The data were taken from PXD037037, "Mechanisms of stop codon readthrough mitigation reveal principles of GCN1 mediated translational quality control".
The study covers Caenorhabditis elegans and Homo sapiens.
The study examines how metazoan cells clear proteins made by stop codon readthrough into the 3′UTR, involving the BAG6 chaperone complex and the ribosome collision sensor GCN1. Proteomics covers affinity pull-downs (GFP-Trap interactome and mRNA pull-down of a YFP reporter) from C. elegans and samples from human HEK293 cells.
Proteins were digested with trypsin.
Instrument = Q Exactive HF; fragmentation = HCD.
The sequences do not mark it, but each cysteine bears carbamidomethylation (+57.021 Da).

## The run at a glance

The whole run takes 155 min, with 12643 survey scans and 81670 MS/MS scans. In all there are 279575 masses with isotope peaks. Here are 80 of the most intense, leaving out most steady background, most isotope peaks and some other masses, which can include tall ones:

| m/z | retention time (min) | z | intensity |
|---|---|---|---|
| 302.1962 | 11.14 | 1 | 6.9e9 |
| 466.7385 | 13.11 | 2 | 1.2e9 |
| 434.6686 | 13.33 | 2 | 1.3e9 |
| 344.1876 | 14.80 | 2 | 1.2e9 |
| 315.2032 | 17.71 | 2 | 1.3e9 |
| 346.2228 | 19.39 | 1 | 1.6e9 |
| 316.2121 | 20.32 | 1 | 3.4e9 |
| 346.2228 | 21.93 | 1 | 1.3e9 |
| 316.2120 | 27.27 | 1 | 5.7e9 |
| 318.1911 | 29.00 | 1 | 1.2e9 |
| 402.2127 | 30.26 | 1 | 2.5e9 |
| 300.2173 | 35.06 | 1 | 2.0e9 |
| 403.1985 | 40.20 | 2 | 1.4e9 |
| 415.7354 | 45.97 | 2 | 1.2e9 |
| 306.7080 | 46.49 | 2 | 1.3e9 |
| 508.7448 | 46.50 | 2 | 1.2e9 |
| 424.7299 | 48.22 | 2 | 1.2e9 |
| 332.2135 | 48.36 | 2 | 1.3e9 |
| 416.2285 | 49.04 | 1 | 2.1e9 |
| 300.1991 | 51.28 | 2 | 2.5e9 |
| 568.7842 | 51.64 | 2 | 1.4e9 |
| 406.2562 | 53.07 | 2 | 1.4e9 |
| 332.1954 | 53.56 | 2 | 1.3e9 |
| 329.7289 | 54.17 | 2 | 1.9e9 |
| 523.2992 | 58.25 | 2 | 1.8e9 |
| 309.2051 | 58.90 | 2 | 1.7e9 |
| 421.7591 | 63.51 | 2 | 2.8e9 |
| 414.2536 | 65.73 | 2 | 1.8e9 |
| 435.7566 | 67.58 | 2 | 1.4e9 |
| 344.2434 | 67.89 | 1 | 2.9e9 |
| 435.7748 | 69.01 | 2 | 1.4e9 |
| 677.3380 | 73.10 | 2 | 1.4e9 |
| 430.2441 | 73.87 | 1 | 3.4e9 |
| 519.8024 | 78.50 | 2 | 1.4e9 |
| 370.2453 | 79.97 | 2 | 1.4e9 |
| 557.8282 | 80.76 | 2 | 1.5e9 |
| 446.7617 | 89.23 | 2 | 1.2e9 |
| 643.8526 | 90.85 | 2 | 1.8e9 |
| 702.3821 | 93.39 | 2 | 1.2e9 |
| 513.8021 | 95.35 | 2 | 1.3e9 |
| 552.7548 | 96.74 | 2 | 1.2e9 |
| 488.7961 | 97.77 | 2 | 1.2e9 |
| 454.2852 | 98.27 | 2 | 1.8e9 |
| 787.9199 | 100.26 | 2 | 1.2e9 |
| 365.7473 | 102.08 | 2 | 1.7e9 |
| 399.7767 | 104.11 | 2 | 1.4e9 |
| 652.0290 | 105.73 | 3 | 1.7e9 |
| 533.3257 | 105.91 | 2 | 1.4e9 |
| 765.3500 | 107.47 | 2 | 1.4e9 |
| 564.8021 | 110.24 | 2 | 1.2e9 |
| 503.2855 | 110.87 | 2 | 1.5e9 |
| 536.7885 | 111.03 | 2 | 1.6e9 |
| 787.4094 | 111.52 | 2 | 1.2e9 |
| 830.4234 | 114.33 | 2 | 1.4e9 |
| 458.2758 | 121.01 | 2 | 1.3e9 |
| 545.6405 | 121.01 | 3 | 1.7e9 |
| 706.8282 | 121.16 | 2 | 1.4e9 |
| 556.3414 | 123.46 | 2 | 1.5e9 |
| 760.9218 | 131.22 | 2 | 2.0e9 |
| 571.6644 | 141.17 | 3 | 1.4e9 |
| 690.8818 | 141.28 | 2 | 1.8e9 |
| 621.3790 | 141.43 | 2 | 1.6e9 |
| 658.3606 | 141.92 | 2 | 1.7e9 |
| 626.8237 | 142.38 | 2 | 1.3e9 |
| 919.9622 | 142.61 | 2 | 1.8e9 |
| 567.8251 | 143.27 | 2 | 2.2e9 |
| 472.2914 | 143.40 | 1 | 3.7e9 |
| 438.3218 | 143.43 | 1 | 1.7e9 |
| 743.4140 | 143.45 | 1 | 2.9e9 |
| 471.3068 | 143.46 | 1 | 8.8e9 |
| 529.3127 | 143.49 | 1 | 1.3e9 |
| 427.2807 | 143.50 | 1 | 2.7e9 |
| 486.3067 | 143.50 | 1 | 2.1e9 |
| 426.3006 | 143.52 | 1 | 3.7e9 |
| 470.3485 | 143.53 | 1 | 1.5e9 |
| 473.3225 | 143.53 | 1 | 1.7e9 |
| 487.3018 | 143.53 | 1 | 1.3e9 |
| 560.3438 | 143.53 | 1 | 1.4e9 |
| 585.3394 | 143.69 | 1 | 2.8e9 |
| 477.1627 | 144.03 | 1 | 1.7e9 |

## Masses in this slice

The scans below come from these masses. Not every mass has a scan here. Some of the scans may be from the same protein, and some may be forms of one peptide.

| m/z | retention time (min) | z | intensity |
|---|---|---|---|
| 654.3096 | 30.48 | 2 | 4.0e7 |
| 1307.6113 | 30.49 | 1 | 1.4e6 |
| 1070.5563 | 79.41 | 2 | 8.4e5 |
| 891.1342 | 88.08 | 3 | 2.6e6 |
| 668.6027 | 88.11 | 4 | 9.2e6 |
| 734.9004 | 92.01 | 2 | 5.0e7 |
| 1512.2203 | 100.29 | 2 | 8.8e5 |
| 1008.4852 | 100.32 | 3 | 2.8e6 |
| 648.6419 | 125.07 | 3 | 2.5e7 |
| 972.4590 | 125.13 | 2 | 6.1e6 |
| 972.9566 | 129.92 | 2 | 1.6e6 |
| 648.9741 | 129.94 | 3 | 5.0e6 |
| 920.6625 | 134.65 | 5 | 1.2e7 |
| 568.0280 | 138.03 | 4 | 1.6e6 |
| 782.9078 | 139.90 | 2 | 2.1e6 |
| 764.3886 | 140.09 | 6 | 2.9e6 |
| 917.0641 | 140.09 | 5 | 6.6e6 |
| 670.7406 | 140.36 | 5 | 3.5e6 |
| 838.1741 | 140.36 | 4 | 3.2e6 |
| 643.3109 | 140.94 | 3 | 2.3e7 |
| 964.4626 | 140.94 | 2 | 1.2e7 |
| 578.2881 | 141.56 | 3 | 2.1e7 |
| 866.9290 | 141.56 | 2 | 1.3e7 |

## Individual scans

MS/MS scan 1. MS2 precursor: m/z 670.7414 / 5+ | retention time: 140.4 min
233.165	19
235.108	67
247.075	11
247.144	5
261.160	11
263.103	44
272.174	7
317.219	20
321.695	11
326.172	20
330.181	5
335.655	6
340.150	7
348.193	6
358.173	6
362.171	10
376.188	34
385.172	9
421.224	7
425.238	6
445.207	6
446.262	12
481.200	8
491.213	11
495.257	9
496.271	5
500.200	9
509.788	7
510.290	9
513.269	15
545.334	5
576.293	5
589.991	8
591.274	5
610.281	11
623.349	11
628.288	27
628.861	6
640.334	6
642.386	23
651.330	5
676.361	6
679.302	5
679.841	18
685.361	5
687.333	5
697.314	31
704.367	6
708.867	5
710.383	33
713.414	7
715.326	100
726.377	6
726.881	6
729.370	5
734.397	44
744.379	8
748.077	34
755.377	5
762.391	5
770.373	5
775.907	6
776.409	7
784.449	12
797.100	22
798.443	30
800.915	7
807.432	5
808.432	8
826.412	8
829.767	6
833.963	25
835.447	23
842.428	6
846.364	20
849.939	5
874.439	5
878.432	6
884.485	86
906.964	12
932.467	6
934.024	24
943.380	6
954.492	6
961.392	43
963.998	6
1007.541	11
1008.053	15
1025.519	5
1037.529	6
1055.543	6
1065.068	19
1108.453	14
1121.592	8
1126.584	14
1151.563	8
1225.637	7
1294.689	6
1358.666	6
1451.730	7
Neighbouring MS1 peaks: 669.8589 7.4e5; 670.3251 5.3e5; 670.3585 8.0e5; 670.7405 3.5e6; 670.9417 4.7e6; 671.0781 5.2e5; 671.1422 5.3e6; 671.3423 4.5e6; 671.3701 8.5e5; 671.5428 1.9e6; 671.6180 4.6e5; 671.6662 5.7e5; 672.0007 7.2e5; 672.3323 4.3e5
Peptide: KPTADDSMDFLDFVTAKPDRSEVAAPVEVAK - very high
Peak assignments: 317.219 y3 +VAK, 446.262 y4 +E, 545.334 y5 +V, 642.386 y6 +P, 321.695 y6(2+), 713.414 y7 +A, 784.449 y8 +A, 734.397 y14(2+), 798.443 y15(2+) +K, 833.963 y16(2+) +A, 884.485 y17(2+) +T, 589.991 y17(3+), 934.024 y18(2+) +V, 1007.541 y19(2+) +F, 1065.068 y20(2+) +D, 710.383 y20(3+), 1121.592 y21(2+) +L, 748.077 y21(3+), 797.100 y22(3+) +F, 835.447 y23(3+) +D, 513.269 b5, 628.288 b6 +D, 715.326 b7 +S, 358.173 b7(2+), 846.364 b8 +M, 961.392 b9 +D, 481.200 b9(2+), 1108.453 b10 +F, 495.257 b5-18, 610.281 b6-18, 697.314 b7-18, 943.380 b9-18, 687.333 a7, 233.165 int FL-28, 235.108 int DF-28, 247.075 int MD, 247.144 int FV, 261.160 int FL, 263.103 int DF, 326.172 int PVE, 330.181 int FVT-18, 348.193 int FVT, 362.171 int DFV, 376.188 int DFL, 385.172 int PTAD, 425.238 int PVEV, 491.213 int DFLD, 500.200 int PTADD

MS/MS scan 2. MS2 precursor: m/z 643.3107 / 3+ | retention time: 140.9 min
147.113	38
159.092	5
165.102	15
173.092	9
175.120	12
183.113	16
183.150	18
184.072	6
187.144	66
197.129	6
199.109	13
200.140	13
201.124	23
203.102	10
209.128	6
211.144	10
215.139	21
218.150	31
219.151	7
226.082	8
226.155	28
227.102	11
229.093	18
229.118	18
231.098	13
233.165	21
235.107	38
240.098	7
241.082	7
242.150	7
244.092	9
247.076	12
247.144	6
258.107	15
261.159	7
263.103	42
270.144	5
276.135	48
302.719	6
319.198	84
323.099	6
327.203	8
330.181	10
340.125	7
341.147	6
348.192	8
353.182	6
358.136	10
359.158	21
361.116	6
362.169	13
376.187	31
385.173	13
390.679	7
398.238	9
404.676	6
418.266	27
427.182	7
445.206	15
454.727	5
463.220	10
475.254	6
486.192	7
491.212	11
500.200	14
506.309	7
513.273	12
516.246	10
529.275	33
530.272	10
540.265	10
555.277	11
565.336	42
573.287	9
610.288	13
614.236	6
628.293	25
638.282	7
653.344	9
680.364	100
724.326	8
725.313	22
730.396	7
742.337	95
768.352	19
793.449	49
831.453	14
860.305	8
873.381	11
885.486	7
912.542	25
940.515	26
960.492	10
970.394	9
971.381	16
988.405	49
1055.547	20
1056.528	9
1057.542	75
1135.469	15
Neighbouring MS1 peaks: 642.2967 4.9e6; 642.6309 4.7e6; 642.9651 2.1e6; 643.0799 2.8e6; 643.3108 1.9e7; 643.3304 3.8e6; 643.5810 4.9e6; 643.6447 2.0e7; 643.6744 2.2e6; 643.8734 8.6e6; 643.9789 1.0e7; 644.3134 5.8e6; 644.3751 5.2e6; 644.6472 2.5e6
Peptide: KPTADDNMDFLDFVTAK - very high
Peak assignments: 147.113 y1 +K, 218.150 y2 +A, 319.198 y3 +T, 418.266 y4 +V, 565.336 y5 +F, 680.364 y6 +D, 793.449 y7 +L, 940.515 y8 +F, 1055.547 y9 +D, 226.155 b2 +KP, 327.203 b3 +T, 398.238 b4 +A, 628.293 b6 +DD, 742.337 b7 +N, 873.381 b8 +M, 988.405 b9 +D, 1135.469 b10 +F, 200.140 y2-18, 201.124 y2-17, 209.128 b2-17, 610.288 b6-18, 724.326 b7-18, 725.313 b7-17, 970.394 b9-18, 971.381 b9-17, 486.192 b9-17(2+), 173.092 int TA, 199.109 int PT, 219.151 int FV-28, 229.118 int LD, 233.165 int FL-28, 235.107 int DF-28, 247.076 int MD, 247.144 int FV, 261.159 int FL, 263.103 int DF, 270.144 int PTA, 330.181 int FVT-18, 348.192 int FVT, 361.116 int DNM, 362.169 int DFV, 376.187 int DFL, 385.173 int PTAD, 463.220 int DFVT, 475.254 int LDFV, 491.212 int DFLD, 500.200 int PTADD

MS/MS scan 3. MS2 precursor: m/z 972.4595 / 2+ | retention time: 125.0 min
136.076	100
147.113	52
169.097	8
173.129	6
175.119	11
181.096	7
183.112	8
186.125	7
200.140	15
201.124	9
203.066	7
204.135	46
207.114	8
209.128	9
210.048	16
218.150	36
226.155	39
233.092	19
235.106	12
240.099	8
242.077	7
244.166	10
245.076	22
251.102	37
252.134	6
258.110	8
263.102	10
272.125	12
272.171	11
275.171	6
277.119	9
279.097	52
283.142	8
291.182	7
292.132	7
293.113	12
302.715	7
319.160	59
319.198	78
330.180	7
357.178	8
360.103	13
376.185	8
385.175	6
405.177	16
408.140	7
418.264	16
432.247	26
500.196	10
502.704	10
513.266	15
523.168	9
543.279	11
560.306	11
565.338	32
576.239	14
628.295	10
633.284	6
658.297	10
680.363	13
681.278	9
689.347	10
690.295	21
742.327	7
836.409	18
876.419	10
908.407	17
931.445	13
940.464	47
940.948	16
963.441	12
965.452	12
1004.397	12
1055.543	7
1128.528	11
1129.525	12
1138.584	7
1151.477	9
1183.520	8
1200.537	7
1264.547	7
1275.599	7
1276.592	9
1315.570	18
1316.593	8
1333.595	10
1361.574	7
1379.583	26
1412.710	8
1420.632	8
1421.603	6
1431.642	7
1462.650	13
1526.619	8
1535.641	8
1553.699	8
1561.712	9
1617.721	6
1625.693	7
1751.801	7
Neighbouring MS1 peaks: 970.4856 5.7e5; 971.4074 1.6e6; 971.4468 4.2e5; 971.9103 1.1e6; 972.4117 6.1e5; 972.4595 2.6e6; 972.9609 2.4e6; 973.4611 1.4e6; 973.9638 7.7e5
Compared with scan 2, the neutral mass is about 15.99 Da heavier. Recurring here: that scan's b7, y1, y2, y3, y4, y5, y6 and y9. Shifted by that mass: scan 2's b9 to 1004.397, b10 to 1151.477.
Peptide: KPTADDNM[+15.9949]DFLDFVTAK - very high
Peak assignments: 147.113 y1 +K, 218.150 y2 +A, 319.198 y3 +T, 418.264 y4 +V, 565.338 y5 +F, 680.363 y6 +D, 1055.543 y9 +DFL, 1316.593 y11 +NM[+15.9949], 1431.642 y12 +D, 1617.721 y14 +AD, 908.407 y16(2+) +PT, 226.155 b2 +KP, 513.266 b5 +TAD, 628.295 b6 +D, 742.327 b7 +N, 1004.397 b9 +M[+15.9949]D, 502.704 b9(2+), 1151.477 b10 +F, 576.239 b10(2+), 1264.547 b11 +L, 1379.583 b12 +D, 690.295 b12(2+), 1526.619 b13 +F, 1625.693 b14 +V, 200.140 y2-18, 201.124 y2-17, 1138.584 y10-64, 209.128 b2-17, 1361.574 b12-18, 681.278 b12-18(2+), 1462.650 b13-64, 1561.712 b14-64, 940.464 p-64(2+), 963.441 p-18(2+), 376.185 int DFL, 385.175 int PTAD, 500.196 int PTADD

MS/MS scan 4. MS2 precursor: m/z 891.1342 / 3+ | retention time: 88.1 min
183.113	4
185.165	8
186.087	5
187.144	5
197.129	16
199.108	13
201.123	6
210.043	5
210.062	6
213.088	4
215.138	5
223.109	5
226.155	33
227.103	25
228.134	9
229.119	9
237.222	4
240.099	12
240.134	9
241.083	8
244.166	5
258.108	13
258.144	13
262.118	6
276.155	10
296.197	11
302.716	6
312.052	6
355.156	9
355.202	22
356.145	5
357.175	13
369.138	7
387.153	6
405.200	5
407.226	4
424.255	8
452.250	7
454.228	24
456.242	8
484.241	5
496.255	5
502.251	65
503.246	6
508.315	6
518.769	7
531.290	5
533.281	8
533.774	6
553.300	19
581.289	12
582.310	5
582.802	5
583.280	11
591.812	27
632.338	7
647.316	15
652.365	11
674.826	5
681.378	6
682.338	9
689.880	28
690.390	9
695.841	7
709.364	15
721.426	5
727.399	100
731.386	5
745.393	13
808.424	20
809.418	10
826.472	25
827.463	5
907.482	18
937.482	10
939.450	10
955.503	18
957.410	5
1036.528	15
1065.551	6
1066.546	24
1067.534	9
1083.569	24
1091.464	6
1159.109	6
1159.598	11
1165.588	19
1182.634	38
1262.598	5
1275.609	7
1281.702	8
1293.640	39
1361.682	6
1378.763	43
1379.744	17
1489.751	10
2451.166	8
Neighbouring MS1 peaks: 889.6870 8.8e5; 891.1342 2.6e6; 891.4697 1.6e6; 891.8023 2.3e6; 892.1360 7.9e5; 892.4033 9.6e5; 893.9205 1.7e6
Peptide: PEKPEQVVEEQPVVQEVPKPEEK - very high
Peak assignments: 276.155 y2 +EK, 405.200 y3 +E, 502.251 y4 +P, 727.399 y6 +PK, 826.472 y7 +V, 955.503 y8 +E, 1083.569 y9 +Q, 1182.634 y10 +V, 591.812 y10(2+), 1281.702 y11 +V, 1378.763 y12 +P, 689.880 y12(2+), 1159.109 y20(2+), 227.103 b2 +PE, 355.202 b3 +K, 452.250 b4 +P, 581.289 b5 +E, 709.364 b6 +Q, 808.424 b7 +V, 907.482 b8 +V, 1036.528 b9 +E, 518.769 b9(2+), 1165.588 b10 +E, 583.280 b10(2+), 1293.640 b11 +Q, 647.316 b11(2+), 695.841 b12(2+) +P, 1489.751 b13 +V, 745.393 b13(2+), 258.144 y2-18, 484.241 y4-18, 937.482 y8-18, 1065.551 y9-18, 1066.546 y9-17, 533.281 y9-18(2+), 533.774 y9-17(2+), 681.378 y12-17(2+), 809.418 y14-18(2+), 1275.609 b11-18, 199.108 a2, 424.255 a4, 553.300 a5, 197.129 int PV, 201.123 int VE-28, 226.155 int KP, 228.134 int QV, 229.119 int VE, 240.099 int EQ-18, 258.108 int EQ, 296.197 int PVV, 356.145 int PEE, 357.175 int EQV, 369.138 int EEQ-18, 387.153 int EEQ, 454.228 int PEQV, 456.242 int EQVV, 652.365 int PVVQEV, 682.338 int PEQVVE

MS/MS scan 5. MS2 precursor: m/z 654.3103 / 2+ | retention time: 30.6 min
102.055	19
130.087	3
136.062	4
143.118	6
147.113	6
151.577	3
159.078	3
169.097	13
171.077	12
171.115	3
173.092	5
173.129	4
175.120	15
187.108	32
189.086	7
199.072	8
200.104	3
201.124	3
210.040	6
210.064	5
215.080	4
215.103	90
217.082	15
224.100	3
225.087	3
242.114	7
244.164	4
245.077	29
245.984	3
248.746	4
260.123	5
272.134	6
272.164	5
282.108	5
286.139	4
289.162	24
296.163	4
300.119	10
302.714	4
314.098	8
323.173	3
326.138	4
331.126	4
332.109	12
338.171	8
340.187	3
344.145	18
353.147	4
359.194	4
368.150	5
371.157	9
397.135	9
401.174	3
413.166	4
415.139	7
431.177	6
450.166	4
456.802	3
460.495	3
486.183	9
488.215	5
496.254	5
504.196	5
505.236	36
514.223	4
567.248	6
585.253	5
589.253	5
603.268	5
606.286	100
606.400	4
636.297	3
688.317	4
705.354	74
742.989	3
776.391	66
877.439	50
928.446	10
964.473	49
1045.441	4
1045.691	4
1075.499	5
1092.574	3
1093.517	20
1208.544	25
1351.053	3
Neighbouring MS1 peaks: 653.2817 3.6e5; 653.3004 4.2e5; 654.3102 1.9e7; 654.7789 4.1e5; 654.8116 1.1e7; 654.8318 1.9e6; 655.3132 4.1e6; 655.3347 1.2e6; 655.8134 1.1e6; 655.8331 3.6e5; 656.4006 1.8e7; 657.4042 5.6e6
Peptide: VDESTAVTSENR - very high
Peak assignments: 175.120 y1 +R, 289.162 y2 +N, 505.236 y4 +SE, 606.286 y5 +T, 705.354 y6 +V, 776.391 y7 +A, 877.439 y8 +T, 964.473 y9 +S, 1093.517 y10 +E, 1208.544 y11 +D, 215.103 b2 +VD, 344.145 b3 +E, 431.177 b4 +S, 603.268 b6 +TA, 272.134 y2-17, 401.174 y3-17, 488.215 y4-17, 589.253 y5-17, 1075.499 y10-18, 326.138 b3-18, 413.166 b4-18, 585.253 b6-18, 187.108 a2, 171.077 int ST-18, 173.092 int TA, 173.129 int VT-28, 189.086 int ST, 199.072 int ES-18, 201.124 int VT, 217.082 int ES, 242.114 int STA-18, 245.077 int DE, 260.123 int STA, 272.164 int TAV, 314.098 int DES-18, 331.126 int SEN, 332.109 int DES, 359.194 int STAV, 102.055 imm. E

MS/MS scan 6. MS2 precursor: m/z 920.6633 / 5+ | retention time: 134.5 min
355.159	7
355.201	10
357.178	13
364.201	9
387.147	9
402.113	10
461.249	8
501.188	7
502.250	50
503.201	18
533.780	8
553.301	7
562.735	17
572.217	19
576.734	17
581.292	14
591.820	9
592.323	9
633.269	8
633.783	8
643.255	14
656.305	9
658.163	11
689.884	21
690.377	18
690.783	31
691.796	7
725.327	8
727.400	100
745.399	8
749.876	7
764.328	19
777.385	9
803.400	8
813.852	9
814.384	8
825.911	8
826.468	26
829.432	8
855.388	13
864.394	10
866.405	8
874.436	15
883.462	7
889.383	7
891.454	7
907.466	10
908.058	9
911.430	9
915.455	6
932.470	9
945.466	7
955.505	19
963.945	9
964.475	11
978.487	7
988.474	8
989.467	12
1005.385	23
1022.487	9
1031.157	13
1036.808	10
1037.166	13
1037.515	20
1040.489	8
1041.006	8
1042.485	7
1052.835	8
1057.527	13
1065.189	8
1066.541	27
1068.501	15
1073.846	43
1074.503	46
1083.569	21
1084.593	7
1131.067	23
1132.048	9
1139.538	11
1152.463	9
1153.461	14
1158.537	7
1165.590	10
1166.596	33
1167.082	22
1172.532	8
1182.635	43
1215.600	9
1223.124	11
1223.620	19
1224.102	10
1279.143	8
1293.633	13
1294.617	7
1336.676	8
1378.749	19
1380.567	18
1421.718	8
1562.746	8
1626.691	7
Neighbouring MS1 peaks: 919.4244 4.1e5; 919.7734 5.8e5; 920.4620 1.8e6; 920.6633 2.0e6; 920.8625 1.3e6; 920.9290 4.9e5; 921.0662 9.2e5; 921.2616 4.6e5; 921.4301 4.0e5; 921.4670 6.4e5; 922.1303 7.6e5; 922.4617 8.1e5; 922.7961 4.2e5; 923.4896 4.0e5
Peptide: RPTADDSM[+15.9949]DFLDFVTAKPEKPEQVVEEQPVVQEVPKPEEK as its M+2 isotope - high
Peak assignments: 502.250 y4, 727.400 y6 +PK, 364.201 y6(2+), 826.468 y7 +V, 955.505 y8 +E, 1083.569 y9 +Q, 1182.635 y10 +V, 591.820 y10(2+), 1378.749 y12 +PV, 689.884 y12(2+), 932.470 y16(2+), 1223.124 y21(2+), 656.305 b6, 1005.385 b9 +SM[+15.9949]D, 503.201 b9(2+), 1152.463 b10 +F, 576.734 b10(2+), 633.269 b11(2+) +L, 1380.567 b12 +D, 690.783 b12(2+), 764.328 b13(2+) +F, 1626.691 b14 +V, 813.852 b14(2+), 864.394 b15(2+) +T, 963.945 b17(2+) +AK, 1031.157 b27(3+), 1073.846 b28(3+) +Q, 355.201 y6-18(2+), 1066.541 y9-17, 533.780 y9-17(2+), 1165.590 y10-17, 745.399 y13-17(2+), 874.436 y15-17(2+), 1279.143 y22-17(2+), 725.327 b7-18, 855.388 b15-18(2+), 1068.501 b19-17(2+), 1132.048 b20-18(2+), 355.159 int PEQ, 357.178 int EQV, 387.147 int EEQ, 581.292 int PEKPE, 592.323 y10(2+)+i, 1153.461 b10+i, 1166.596 y10-17+i, 1223.620 y21(2+)+i

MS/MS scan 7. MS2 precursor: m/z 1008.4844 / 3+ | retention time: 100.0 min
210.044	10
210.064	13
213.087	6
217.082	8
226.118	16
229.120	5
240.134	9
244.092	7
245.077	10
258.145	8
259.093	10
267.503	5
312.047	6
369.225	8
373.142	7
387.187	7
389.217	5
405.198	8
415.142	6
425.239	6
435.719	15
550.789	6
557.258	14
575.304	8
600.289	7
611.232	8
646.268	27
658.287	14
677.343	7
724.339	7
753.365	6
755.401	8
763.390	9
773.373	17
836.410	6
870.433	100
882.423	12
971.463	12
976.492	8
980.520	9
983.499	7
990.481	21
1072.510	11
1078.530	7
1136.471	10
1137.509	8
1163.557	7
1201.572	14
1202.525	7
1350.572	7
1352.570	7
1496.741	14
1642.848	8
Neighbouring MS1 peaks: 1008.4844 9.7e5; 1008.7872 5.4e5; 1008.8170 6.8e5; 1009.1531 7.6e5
Peptide: SESENVPAASETPVEPVVETTPPASENQK - high
Peak assignments: 389.217 y3 +NQK, 773.373 y7, 387.187 y7(2+), 870.433 y8 +P, 435.719 y8(2+), 971.463 y9 +T, 1072.510 y10 +T, 1201.572 y11 +E, 1496.741 y14 +PVV, 217.082 b2 +SE, 646.268 b6, 1202.525 b12, 258.145 y2-17, 415.142 b4-18, 229.120 int VE, 240.134 int PAA, 244.092 int EN, 425.239 int VEPV, 557.258 int PAASET

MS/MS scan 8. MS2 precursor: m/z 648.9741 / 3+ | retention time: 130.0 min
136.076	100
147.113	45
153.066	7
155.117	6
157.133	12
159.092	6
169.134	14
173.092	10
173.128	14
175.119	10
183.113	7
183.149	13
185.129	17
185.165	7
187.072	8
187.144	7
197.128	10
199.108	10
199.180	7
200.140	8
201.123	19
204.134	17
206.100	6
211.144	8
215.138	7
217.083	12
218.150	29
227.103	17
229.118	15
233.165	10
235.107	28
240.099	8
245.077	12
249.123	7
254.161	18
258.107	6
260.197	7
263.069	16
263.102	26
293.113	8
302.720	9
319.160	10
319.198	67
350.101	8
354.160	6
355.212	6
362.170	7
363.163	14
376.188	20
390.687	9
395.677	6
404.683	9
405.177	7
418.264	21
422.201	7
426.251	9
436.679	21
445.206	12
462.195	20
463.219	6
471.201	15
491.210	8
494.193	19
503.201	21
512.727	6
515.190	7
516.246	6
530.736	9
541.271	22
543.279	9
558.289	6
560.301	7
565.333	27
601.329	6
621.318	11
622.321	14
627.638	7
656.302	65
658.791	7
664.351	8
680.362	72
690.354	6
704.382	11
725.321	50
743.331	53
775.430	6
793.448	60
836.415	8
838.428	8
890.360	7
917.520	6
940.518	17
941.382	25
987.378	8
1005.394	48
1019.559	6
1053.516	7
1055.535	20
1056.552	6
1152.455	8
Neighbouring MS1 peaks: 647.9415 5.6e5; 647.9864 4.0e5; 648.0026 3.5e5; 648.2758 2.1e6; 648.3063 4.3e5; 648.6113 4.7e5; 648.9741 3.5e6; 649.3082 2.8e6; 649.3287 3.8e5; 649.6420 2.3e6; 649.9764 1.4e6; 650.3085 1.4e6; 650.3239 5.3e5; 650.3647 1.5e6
Peptide: RPTADDSM[+15.9949]DFLDFVTAK - very high
Peak assignments: 147.113 y1 +K, 218.150 y2 +A, 319.198 y3 +T, 418.264 y4 +V, 565.333 y5 +F, 680.362 y6 +D, 793.448 y7 +L, 940.518 y8 +F, 1055.535 y9 +D, 254.161 b2 +RP, 355.212 b3 +T, 426.251 b4 +A, 541.271 b5 +D, 656.302 b6 +D, 743.331 b7 +S, 890.360 b8 +M[+15.9949], 1005.394 b9 +D, 503.201 b9(2+), 1152.455 b10 +F, 200.140 y2-18, 201.123 y2-17, 775.430 y7-18, 725.321 b7-18, 363.163 b7-18(2+), 436.679 b8-18(2+), 987.378 b9-18, 494.193 b9-18(2+), 627.638 p-64(3+), 173.092 int TA, 187.072 int AD, 199.108 int PT, 229.118 int LD, 235.107 int DF-28, 263.069 int M[+15.9949]D, 263.102 int DF, 350.101 int DSM[+15.9949], 362.170 int DFV, 376.188 int DFL, 463.219 int DFVT, 491.210 int DFLD

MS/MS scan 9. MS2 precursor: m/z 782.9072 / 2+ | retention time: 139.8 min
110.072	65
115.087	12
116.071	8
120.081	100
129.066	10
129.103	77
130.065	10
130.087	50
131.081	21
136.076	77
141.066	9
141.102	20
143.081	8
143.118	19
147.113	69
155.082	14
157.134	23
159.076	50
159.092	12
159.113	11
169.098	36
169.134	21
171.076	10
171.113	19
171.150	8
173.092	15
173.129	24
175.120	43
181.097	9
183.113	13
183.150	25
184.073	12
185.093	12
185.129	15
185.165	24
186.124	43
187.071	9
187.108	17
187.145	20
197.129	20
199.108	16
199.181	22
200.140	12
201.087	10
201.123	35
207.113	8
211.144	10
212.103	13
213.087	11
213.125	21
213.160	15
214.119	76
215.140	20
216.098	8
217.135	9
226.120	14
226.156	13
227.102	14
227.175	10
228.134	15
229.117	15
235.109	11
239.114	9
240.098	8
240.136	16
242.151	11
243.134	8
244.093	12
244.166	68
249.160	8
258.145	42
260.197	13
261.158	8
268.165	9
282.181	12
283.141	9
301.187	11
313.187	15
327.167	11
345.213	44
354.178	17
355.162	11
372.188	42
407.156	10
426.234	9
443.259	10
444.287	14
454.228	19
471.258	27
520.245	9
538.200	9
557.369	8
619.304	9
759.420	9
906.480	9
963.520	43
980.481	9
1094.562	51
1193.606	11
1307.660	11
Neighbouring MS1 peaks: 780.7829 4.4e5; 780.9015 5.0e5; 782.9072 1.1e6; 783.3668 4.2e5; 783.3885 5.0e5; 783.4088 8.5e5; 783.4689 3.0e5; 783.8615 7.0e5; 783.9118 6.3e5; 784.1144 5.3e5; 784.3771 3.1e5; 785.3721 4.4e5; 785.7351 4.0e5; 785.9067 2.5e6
Peptide: SAVNVMGFSDIVTPK - very high
Peak assignments: 147.113 y1 +K, 244.166 y2 +P, 345.213 y3 +T, 444.287 y4 +V, 557.369 y5 +I, 759.420 y7 +SD, 906.480 y8 +F, 963.520 y9 +G, 1094.562 y10 +M, 1193.606 y11 +V, 1307.660 y12 +N, 159.076 b2 +SA, 258.145 b3 +V, 372.188 b4 +N, 471.258 b5 +V, 129.103 y1-18, 130.087 y1-17, 226.156 y2-18, 141.066 b2-18, 240.136 b3-18, 354.178 b4-18, 355.162 b4-17, 454.228 b5-17, 131.081 a2, 443.259 a5, 313.187 int VNV, 407.156 int GFSD, 120.081 imm. F

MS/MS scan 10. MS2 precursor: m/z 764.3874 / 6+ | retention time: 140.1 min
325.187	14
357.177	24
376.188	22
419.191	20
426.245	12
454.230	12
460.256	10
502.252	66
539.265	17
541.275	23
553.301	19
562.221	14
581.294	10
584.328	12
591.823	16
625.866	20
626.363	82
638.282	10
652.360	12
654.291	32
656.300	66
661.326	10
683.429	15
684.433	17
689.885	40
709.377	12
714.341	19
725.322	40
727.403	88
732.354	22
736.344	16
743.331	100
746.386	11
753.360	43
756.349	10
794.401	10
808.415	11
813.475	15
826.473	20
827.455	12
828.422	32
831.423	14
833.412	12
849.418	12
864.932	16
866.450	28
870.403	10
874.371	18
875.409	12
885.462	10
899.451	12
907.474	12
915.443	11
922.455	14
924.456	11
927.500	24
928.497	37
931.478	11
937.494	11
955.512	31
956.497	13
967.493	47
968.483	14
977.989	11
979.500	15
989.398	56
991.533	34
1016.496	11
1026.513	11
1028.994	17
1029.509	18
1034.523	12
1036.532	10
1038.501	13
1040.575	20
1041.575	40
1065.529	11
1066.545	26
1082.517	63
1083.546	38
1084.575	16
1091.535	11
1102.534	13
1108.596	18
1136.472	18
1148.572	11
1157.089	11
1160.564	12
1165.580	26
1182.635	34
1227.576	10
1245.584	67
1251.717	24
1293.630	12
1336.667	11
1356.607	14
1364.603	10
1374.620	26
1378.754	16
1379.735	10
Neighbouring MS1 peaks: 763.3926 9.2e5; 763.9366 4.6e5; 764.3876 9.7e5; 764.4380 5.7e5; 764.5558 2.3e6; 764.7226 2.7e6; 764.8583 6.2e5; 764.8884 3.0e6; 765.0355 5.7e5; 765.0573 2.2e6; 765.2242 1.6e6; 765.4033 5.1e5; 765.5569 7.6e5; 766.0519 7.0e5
Relative to scan 4, the neutral mass is about 1909.90 Da heavier. Recurring here: that scan's y4, y6, y7, y8, y10, y10(2+), y12 and y12(2+).
Peptide: RPTADDSMDFLDFVTAKPEKPEQVVEEQPVVQEVPKPEEK - high
Peak assignments: 502.252 y4, 727.403 y6 +PK, 826.473 y7 +V, 955.512 y8 +E, 1182.635 y10 +VQ, 591.823 y10(2+), 1378.754 y12 +PV, 689.885 y12(2+), 460.256 y12(3+), 426.245 b4, 541.275 b5 +D, 656.300 b6 +D, 743.331 b7 +S, 874.371 b8 +M, 989.398 b9 +D, 1136.472 b10 +F, 1364.603 b12 +LD, 709.377 y6-18, 937.494 y8-18, 1066.545 y9-17, 638.282 b6-18, 725.322 b7-18, 325.187 int QPV, 357.177 int EQV, 376.188 int DFL, 454.230 int PEQV, 553.301 int PEQVV, 581.294 int PEKPE

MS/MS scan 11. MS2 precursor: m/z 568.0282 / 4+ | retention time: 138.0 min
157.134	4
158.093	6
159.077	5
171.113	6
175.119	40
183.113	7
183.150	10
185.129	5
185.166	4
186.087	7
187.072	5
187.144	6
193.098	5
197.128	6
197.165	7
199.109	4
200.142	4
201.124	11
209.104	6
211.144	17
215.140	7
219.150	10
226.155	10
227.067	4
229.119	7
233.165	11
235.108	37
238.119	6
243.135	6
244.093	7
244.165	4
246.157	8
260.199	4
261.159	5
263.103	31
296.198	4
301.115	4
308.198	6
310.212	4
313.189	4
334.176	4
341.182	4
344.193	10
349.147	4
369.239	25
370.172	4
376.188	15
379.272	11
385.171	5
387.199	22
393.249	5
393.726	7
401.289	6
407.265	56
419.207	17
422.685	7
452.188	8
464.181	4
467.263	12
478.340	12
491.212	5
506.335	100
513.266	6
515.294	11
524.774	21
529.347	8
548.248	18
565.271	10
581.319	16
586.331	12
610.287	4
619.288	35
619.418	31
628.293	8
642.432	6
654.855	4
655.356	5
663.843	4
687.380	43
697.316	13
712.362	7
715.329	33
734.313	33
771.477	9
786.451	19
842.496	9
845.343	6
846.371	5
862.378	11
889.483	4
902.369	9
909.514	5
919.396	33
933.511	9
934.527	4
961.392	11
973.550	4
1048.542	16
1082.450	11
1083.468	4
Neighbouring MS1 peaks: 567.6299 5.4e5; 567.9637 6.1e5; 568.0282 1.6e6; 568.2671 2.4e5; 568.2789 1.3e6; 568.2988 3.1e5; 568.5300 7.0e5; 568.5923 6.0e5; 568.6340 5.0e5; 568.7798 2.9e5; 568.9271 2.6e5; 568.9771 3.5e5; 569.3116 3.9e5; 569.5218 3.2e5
Compared with scan 1, this peptide measures about 1080.59 Da lighter. Shared peaks include that scan's b5, b6, b7, b8 and b9. Moved by the same mass, divided by the ion's charge: that scan's y17(2+) to 344.193 (y6(2+) here), y18(2+) to 393.726 (y7(2+) here), y20(2+) to 524.774 (y9(2+) here).
Peptide: KPTADDSMDFLDFVTAKPDR - very high
Peak assignments: 175.119 y1 +R, 387.199 y3 +PD, 515.294 y4 +K, 586.331 y5 +A, 687.380 y6 +T, 344.193 y6(2+), 786.451 y7 +V, 393.726 y7(2+), 933.511 y8 +F, 467.263 y8(2+), 1048.542 y9 +D, 524.774 y9(2+), 581.319 y10(2+) +L, 654.855 y11(2+) +F, 712.362 y12(2+) +D, 226.155 b2 +KP, 513.266 b5 +TAD, 628.293 b6 +D, 715.329 b7 +S, 846.371 b8 +M, 961.392 b9 +D, 158.093 y1-17, 370.172 y3-17, 610.287 b6-18, 697.316 b7-18, 341.182 int KPD, 376.188 int DFL, 385.171 int PTAD, 491.212 int DFLD, 655.356 y11(2+)+i

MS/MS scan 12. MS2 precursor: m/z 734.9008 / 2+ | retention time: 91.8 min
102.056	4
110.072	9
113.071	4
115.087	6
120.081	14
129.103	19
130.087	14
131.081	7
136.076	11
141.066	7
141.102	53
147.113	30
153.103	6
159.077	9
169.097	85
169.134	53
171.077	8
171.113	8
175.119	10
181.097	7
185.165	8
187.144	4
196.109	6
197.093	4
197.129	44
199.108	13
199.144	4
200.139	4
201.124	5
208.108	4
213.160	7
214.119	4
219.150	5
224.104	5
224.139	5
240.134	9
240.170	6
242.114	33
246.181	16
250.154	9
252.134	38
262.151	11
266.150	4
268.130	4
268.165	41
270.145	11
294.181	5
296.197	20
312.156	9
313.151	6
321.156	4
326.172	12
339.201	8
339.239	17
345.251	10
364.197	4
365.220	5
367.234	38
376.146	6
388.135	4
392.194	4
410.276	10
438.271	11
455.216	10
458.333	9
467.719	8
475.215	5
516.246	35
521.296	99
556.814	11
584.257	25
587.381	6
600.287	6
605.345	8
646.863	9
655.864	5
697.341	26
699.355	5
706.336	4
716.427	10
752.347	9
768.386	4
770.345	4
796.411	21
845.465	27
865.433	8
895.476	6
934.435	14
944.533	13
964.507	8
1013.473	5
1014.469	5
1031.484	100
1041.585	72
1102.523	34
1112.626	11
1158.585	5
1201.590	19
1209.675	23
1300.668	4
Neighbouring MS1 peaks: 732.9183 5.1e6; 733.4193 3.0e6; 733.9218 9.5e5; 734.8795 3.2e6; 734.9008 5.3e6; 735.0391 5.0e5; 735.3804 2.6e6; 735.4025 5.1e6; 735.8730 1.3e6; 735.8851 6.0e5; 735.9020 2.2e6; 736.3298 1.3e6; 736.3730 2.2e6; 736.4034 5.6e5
Peptide: ASTPAPVEEEIVVK - very high
Peak assignments: 147.113 y1 +K, 246.181 y2 +V, 345.251 y3 +V, 458.333 y4 +I, 587.381 y5 +E, 716.427 y6 +E, 845.465 y7 +E, 944.533 y8 +V, 1041.585 y9 +P, 521.296 y9(2+), 1112.626 y10 +A, 556.814 y10(2+), 1209.675 y11 +P, 605.345 y11(2+), 655.864 y12(2+) +T, 159.077 b2 +AS, 129.103 y1-18, 130.087 y1-17, 646.863 y12-18(2+), 141.066 b2-18, 242.114 b3-18, 131.081 a2, 252.134 int TPA-18, 266.150 int PAP, 270.145 int TPA, 326.172 int PVE, 365.220 int PAPV, 388.135 int EEE, 455.216 int PVEE, 584.257 int PVEEE, 697.341 int PVEEEI, 102.056 imm. E
Probably co-isolated: APVVAPPMSEVESR, charge 2, m/z 734.88; its peaks: 169.097 b2, 175.119 y1, 262.151 y2, 268.165 b3, 367.234 b4, 438.271 b5, 706.336 y6, 934.435 y8, 1031.484 y9, 1102.523 y10, 1201.590 y11, 1300.668 y12

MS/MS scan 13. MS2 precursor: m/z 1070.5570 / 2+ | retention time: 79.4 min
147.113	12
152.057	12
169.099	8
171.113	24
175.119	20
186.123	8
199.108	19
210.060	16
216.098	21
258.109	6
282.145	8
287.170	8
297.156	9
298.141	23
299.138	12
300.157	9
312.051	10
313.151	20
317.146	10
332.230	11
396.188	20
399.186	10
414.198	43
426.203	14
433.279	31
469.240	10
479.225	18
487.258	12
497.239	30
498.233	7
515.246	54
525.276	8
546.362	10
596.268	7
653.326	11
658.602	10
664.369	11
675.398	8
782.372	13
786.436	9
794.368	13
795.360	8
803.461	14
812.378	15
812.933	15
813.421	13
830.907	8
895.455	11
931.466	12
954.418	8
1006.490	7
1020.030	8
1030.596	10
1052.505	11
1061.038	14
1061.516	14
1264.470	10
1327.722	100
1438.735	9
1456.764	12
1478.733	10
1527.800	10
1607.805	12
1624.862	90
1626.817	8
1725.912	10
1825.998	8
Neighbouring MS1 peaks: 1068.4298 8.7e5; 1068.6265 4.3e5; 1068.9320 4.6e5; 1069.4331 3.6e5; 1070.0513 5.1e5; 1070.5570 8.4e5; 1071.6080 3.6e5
Peptide: TPTNTPAEPAEQVQEITGKK as its M+1 isotope - very high
Peak assignments: 147.113 y1 +K, 332.230 y3 +GK, 433.279 y4 +T, 546.362 y5 +I, 675.398 y6 +E, 803.461 y7 +Q, 1030.596 y9 +QV, 1327.722 y12 +PAE, 664.369 y12(2+), 1456.764 y13 +E, 1527.800 y14 +A, 1624.862 y15 +P, 812.933 y15(2+), 1725.912 y16 +T, 199.108 b2 +TP, 300.157 b3 +T, 414.198 b4 +N, 515.246 b5 +T, 812.378 b8 +PAE, 786.436 y7-17, 282.145 b3-18, 396.188 b4-18, 497.239 b5-18, 794.368 b8-18, 795.360 b8-17, 171.113 a2, 1061.038 p-18(2+), 169.099 int PA, 186.123 int GK, 216.098 int TN, 258.109 int EQ, 287.170 int TGK, 298.141 int PAE, 299.138 int TNT-18, 313.151 int PTN, 317.146 int TNT, 399.186 int TPAE, 653.326 int PAEQVQ

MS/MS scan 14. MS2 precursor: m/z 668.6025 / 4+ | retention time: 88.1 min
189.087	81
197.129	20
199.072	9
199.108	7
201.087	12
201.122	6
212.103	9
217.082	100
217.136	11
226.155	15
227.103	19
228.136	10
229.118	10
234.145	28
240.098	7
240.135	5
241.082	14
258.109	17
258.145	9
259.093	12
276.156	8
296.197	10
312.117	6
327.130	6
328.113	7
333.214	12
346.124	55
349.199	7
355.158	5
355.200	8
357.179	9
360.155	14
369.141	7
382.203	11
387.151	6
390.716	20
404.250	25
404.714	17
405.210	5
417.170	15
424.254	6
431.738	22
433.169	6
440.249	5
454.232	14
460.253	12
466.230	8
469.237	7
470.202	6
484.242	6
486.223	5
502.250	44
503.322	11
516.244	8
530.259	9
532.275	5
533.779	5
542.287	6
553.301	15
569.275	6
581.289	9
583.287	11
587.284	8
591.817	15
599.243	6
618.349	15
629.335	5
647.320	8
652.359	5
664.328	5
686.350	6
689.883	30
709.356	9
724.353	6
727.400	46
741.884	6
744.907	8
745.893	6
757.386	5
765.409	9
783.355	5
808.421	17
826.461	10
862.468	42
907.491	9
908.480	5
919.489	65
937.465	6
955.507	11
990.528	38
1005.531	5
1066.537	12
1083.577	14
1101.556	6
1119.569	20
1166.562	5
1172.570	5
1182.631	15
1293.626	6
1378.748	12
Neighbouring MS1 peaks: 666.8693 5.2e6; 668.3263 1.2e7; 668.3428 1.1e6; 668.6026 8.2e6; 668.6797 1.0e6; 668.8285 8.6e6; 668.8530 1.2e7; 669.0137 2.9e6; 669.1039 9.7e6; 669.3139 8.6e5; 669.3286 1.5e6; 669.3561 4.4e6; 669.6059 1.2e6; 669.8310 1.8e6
Same neutral mass as scan 4, at another charge and at about the same time. The peaks in common include that scan's y6, y7, y8, y9, y10, y10(2+), y12 and y12(2+).
Peptide: PEKPEQVVEEQPVVQEVPKPEEK - very high
Peak assignments: 276.156 y2 +EK, 502.250 y4 +PE, 727.400 y6 +PK, 826.461 y7 +V, 955.507 y8 +E, 1083.577 y9 +Q, 542.287 y9(2+), 1182.631 y10 +V, 591.817 y10(2+), 1378.748 y12 +PV, 689.883 y12(2+), 460.253 y12(3+), 227.103 b2 +PE, 355.200 b3 +K, 581.289 b5 +PE, 709.356 b6 +Q, 808.421 b7 +V, 404.714 b7(2+), 907.491 b8 +V, 583.287 b10(2+) +EE, 1293.626 b11 +Q, 647.320 b11(2+), 258.145 y2-18, 484.242 y4-18, 1066.537 y9-17, 533.779 y9-17(2+), 744.907 y13-18(2+), 1101.556 y19-18(2+), 199.108 a2, 553.301 a5, 296.197 int PVV, 357.179 int EQV, 369.141 int EEQ-18, 387.151 int EEQ, 424.254 int QPVV, 454.232 int PEQV, 486.223 int VEEQ

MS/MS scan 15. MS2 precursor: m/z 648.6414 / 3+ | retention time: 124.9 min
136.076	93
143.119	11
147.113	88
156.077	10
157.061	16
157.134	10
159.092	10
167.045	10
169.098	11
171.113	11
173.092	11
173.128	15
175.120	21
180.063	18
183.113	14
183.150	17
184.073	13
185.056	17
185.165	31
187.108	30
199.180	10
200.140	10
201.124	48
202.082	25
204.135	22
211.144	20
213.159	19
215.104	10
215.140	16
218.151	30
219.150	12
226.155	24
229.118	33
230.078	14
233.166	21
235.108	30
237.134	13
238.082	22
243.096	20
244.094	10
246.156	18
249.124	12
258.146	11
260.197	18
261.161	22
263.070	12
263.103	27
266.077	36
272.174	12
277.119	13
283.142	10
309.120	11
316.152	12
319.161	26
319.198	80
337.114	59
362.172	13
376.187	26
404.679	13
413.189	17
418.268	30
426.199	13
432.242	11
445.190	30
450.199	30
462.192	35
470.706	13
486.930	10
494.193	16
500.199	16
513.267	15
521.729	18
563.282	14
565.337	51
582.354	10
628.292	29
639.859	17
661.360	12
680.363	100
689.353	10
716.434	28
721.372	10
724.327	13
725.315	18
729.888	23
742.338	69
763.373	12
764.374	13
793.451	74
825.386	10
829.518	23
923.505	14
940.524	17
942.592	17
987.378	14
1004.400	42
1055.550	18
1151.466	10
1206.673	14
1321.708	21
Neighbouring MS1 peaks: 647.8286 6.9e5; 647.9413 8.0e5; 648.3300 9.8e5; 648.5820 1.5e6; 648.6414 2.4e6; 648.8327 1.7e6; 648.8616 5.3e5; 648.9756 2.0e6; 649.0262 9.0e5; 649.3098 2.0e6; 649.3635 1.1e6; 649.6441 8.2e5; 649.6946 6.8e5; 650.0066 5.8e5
The same neutral mass as scan 3, in a different charge state and at about the same time. The peaks in common include that scan's b10, y1, y2, y3, y4, y5, y6 and y9.
Peptide: KPTADDNM[+15.9949]DFLDFVTAK - very high
Peak assignments: 147.113 y1 +K, 218.151 y2 +A, 319.198 y3 +T, 418.268 y4 +V, 565.337 y5 +F, 680.363 y6 +D, 793.451 y7 +L, 940.524 y8 +F, 1055.550 y9 +D, 226.155 b2 +KP, 513.267 b5 +TAD, 628.292 b6 +D, 742.338 b7 +N, 445.190 b8(2+) +M[+15.9949], 1004.400 b9 +D, 1151.466 b10 +F, 200.140 y2-18, 201.124 y2-17, 724.327 b7-18, 725.315 b7-17, 987.378 b9-17, 494.193 b9-17(2+), 362.172 int DFV, 376.187 int DFL, 500.199 int PTADD

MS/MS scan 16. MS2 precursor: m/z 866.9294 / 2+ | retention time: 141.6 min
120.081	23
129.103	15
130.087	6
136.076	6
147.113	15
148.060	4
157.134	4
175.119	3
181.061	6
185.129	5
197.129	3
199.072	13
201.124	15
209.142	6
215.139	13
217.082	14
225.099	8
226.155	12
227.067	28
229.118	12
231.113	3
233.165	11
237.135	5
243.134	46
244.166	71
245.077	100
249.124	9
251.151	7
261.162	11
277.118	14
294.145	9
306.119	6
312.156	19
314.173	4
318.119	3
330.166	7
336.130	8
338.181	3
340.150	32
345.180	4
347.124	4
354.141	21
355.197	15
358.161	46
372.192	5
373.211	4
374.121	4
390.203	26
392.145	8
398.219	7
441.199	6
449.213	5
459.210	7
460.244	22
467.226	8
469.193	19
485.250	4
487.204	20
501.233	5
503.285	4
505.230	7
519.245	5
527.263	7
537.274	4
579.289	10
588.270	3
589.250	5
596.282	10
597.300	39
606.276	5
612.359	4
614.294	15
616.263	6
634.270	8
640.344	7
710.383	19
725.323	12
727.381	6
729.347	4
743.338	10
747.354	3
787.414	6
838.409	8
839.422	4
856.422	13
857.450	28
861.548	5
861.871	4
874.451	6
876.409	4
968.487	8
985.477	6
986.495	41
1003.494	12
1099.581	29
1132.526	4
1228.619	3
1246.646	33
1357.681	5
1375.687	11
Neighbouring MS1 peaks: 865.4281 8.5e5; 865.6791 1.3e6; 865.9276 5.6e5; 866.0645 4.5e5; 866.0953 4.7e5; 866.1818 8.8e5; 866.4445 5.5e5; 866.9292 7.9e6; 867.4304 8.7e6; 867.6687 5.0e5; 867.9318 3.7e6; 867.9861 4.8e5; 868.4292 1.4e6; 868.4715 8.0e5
Peptide: EDLEFLEFLHSEPK - very high
Peak assignments: 147.113 y1 +K, 244.166 y2 +P, 373.211 y3 +E, 460.244 y4 +S, 597.300 y5 +H, 710.383 y6 +L, 857.450 y7 +F, 986.495 y8 +E, 1099.581 y9 +L, 1246.646 y10 +F, 1375.687 y11 +E, 245.077 b2 +ED, 358.161 b3 +L, 487.204 b4 +E, 634.270 b5 +F, 747.354 b6 +L, 129.103 y1-18, 130.087 y1-17, 226.155 y2-18, 355.197 y3-18, 579.289 y5-18, 968.487 y8-18, 1357.681 y11-18, 227.067 b2-18, 340.150 b3-18, 469.193 b4-18, 616.263 b5-18, 729.347 b6-18, 217.082 a2, 330.166 a3, 459.210 a4, 606.276 a5, 201.124 int DL-28, 215.139 int LE-28, 225.099 int HS, 229.118 int DL, 233.165 int FL-28, 243.134 int LE, 249.124 int EF-28, 251.151 int LH, 261.162 int FL, 277.118 int EF, 336.130 int HSE-18, 338.181 int LHS, 354.141 int HSE, 372.192 int LEF-18, 390.203 int LEF, 398.219 int FLH, 467.226 int LHSE, 485.250 int FLHS, 503.285 int LEFL, 505.230 int DLEF, 519.245 int EFLE, 527.263 int EFLH, 537.274 int FLEF, 120.081 imm. F

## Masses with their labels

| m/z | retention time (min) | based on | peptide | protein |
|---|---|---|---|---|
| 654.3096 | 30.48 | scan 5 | VDESTAVTSENR | Nucleolar protein 16 (A0A4V0IJD5) |
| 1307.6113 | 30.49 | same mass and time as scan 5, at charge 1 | VDESTAVTSENR | Nucleolar protein 16 (A0A4V0IJD5) |
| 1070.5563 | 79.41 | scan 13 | TPTNTPAEPAEQVQEITGKK as its M+1 isotope | Nucleolar protein 16 (A0A4V0IJD5) |
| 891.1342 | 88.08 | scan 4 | PEKPEQVVEEQPVVQEVPKPEEK | Nucleolar protein 16 (A0A4V0IJD5) |
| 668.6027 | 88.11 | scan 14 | PEKPEQVVEEQPVVQEVPKPEEK | Nucleolar protein 16 (A0A4V0IJD5) |
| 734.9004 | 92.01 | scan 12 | ASTPAPVEEEIVVK | Nucleolar protein 16 (A0A4V0IJD5) |
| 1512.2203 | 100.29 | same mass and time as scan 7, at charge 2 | SESENVPAASETPVEPVVETTPPASENQK | Nucleolar protein 16 (A0A4V0IJD5) |
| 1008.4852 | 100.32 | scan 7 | SESENVPAASETPVEPVVETTPPASENQK | Nucleolar protein 16 (A0A4V0IJD5) |
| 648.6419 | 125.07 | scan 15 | KPTADDNM[+15.9949]DFLDFVTAK | Nucleolar protein 16 (A0A4V0IJD5) |
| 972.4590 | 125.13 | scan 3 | KPTADDNM[+15.9949]DFLDFVTAK | Nucleolar protein 16 (A0A4V0IJD5) |
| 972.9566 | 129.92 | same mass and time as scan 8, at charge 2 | RPTADDSM[+15.9949]DFLDFVTAK | Nucleolar protein 16 (A0A4V0IJD5) |
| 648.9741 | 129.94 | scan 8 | RPTADDSM[+15.9949]DFLDFVTAK | Nucleolar protein 16 (A0A4V0IJD5) |
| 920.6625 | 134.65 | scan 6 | RPTADDSM[+15.9949]DFLDFVTAKPEKPEQVVEEQPVVQEVPKPEEK as its M+2 isotope | Nucleolar protein 16 (A0A4V0IJD5) |
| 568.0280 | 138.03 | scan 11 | KPTADDSMDFLDFVTAKPDR | Nucleolar protein 16 (A0A4V0IJD5) |
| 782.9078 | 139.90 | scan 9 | SAVNVMGFSDIVTPK | Nucleolar protein 16 (A0A4V0IJD5) |
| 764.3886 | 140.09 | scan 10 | RPTADDSMDFLDFVTAKPEKPEQVVEEQPVVQEVPKPEEK | Nucleolar protein 16 (A0A4V0IJD5) |
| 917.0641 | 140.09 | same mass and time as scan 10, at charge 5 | RPTADDSMDFLDFVTAKPEKPEQVVEEQPVVQEVPKPEEK | Nucleolar protein 16 (A0A4V0IJD5) |
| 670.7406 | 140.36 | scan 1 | KPTADDSMDFLDFVTAKPDRSEVAAPVEVAK | Nucleolar protein 16 (A0A4V0IJD5) |
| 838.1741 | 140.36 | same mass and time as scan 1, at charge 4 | KPTADDSMDFLDFVTAKPDRSEVAAPVEVAK | Nucleolar protein 16 (A0A4V0IJD5) |
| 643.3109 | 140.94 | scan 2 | KPTADDNMDFLDFVTAK | Nucleolar protein 16 (A0A4V0IJD5) |
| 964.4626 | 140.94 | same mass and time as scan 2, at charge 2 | KPTADDNMDFLDFVTAK | Nucleolar protein 16 (A0A4V0IJD5) |
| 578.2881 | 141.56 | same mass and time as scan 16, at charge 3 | EDLEFLEFLHSEPK | Nucleolar protein 16 (A0A4V0IJD5) |
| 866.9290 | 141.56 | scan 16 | EDLEFLEFLHSEPK | Nucleolar protein 16 (A0A4V0IJD5) |

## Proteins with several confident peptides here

- Scans 1, 2, 3, 4, 5, 6, 7, 8, 9, 10, 11, 12, 13, 14, 15 and 16: 12 peptides of Nucleolar protein 16 (CELE_F49E2.5, A0A4V0IJD5). These scans cover residues 167-180, 196-215, 266-294, 322-338, 448-490, 567-606, 643-657 and 794-807 of its 1285 residues.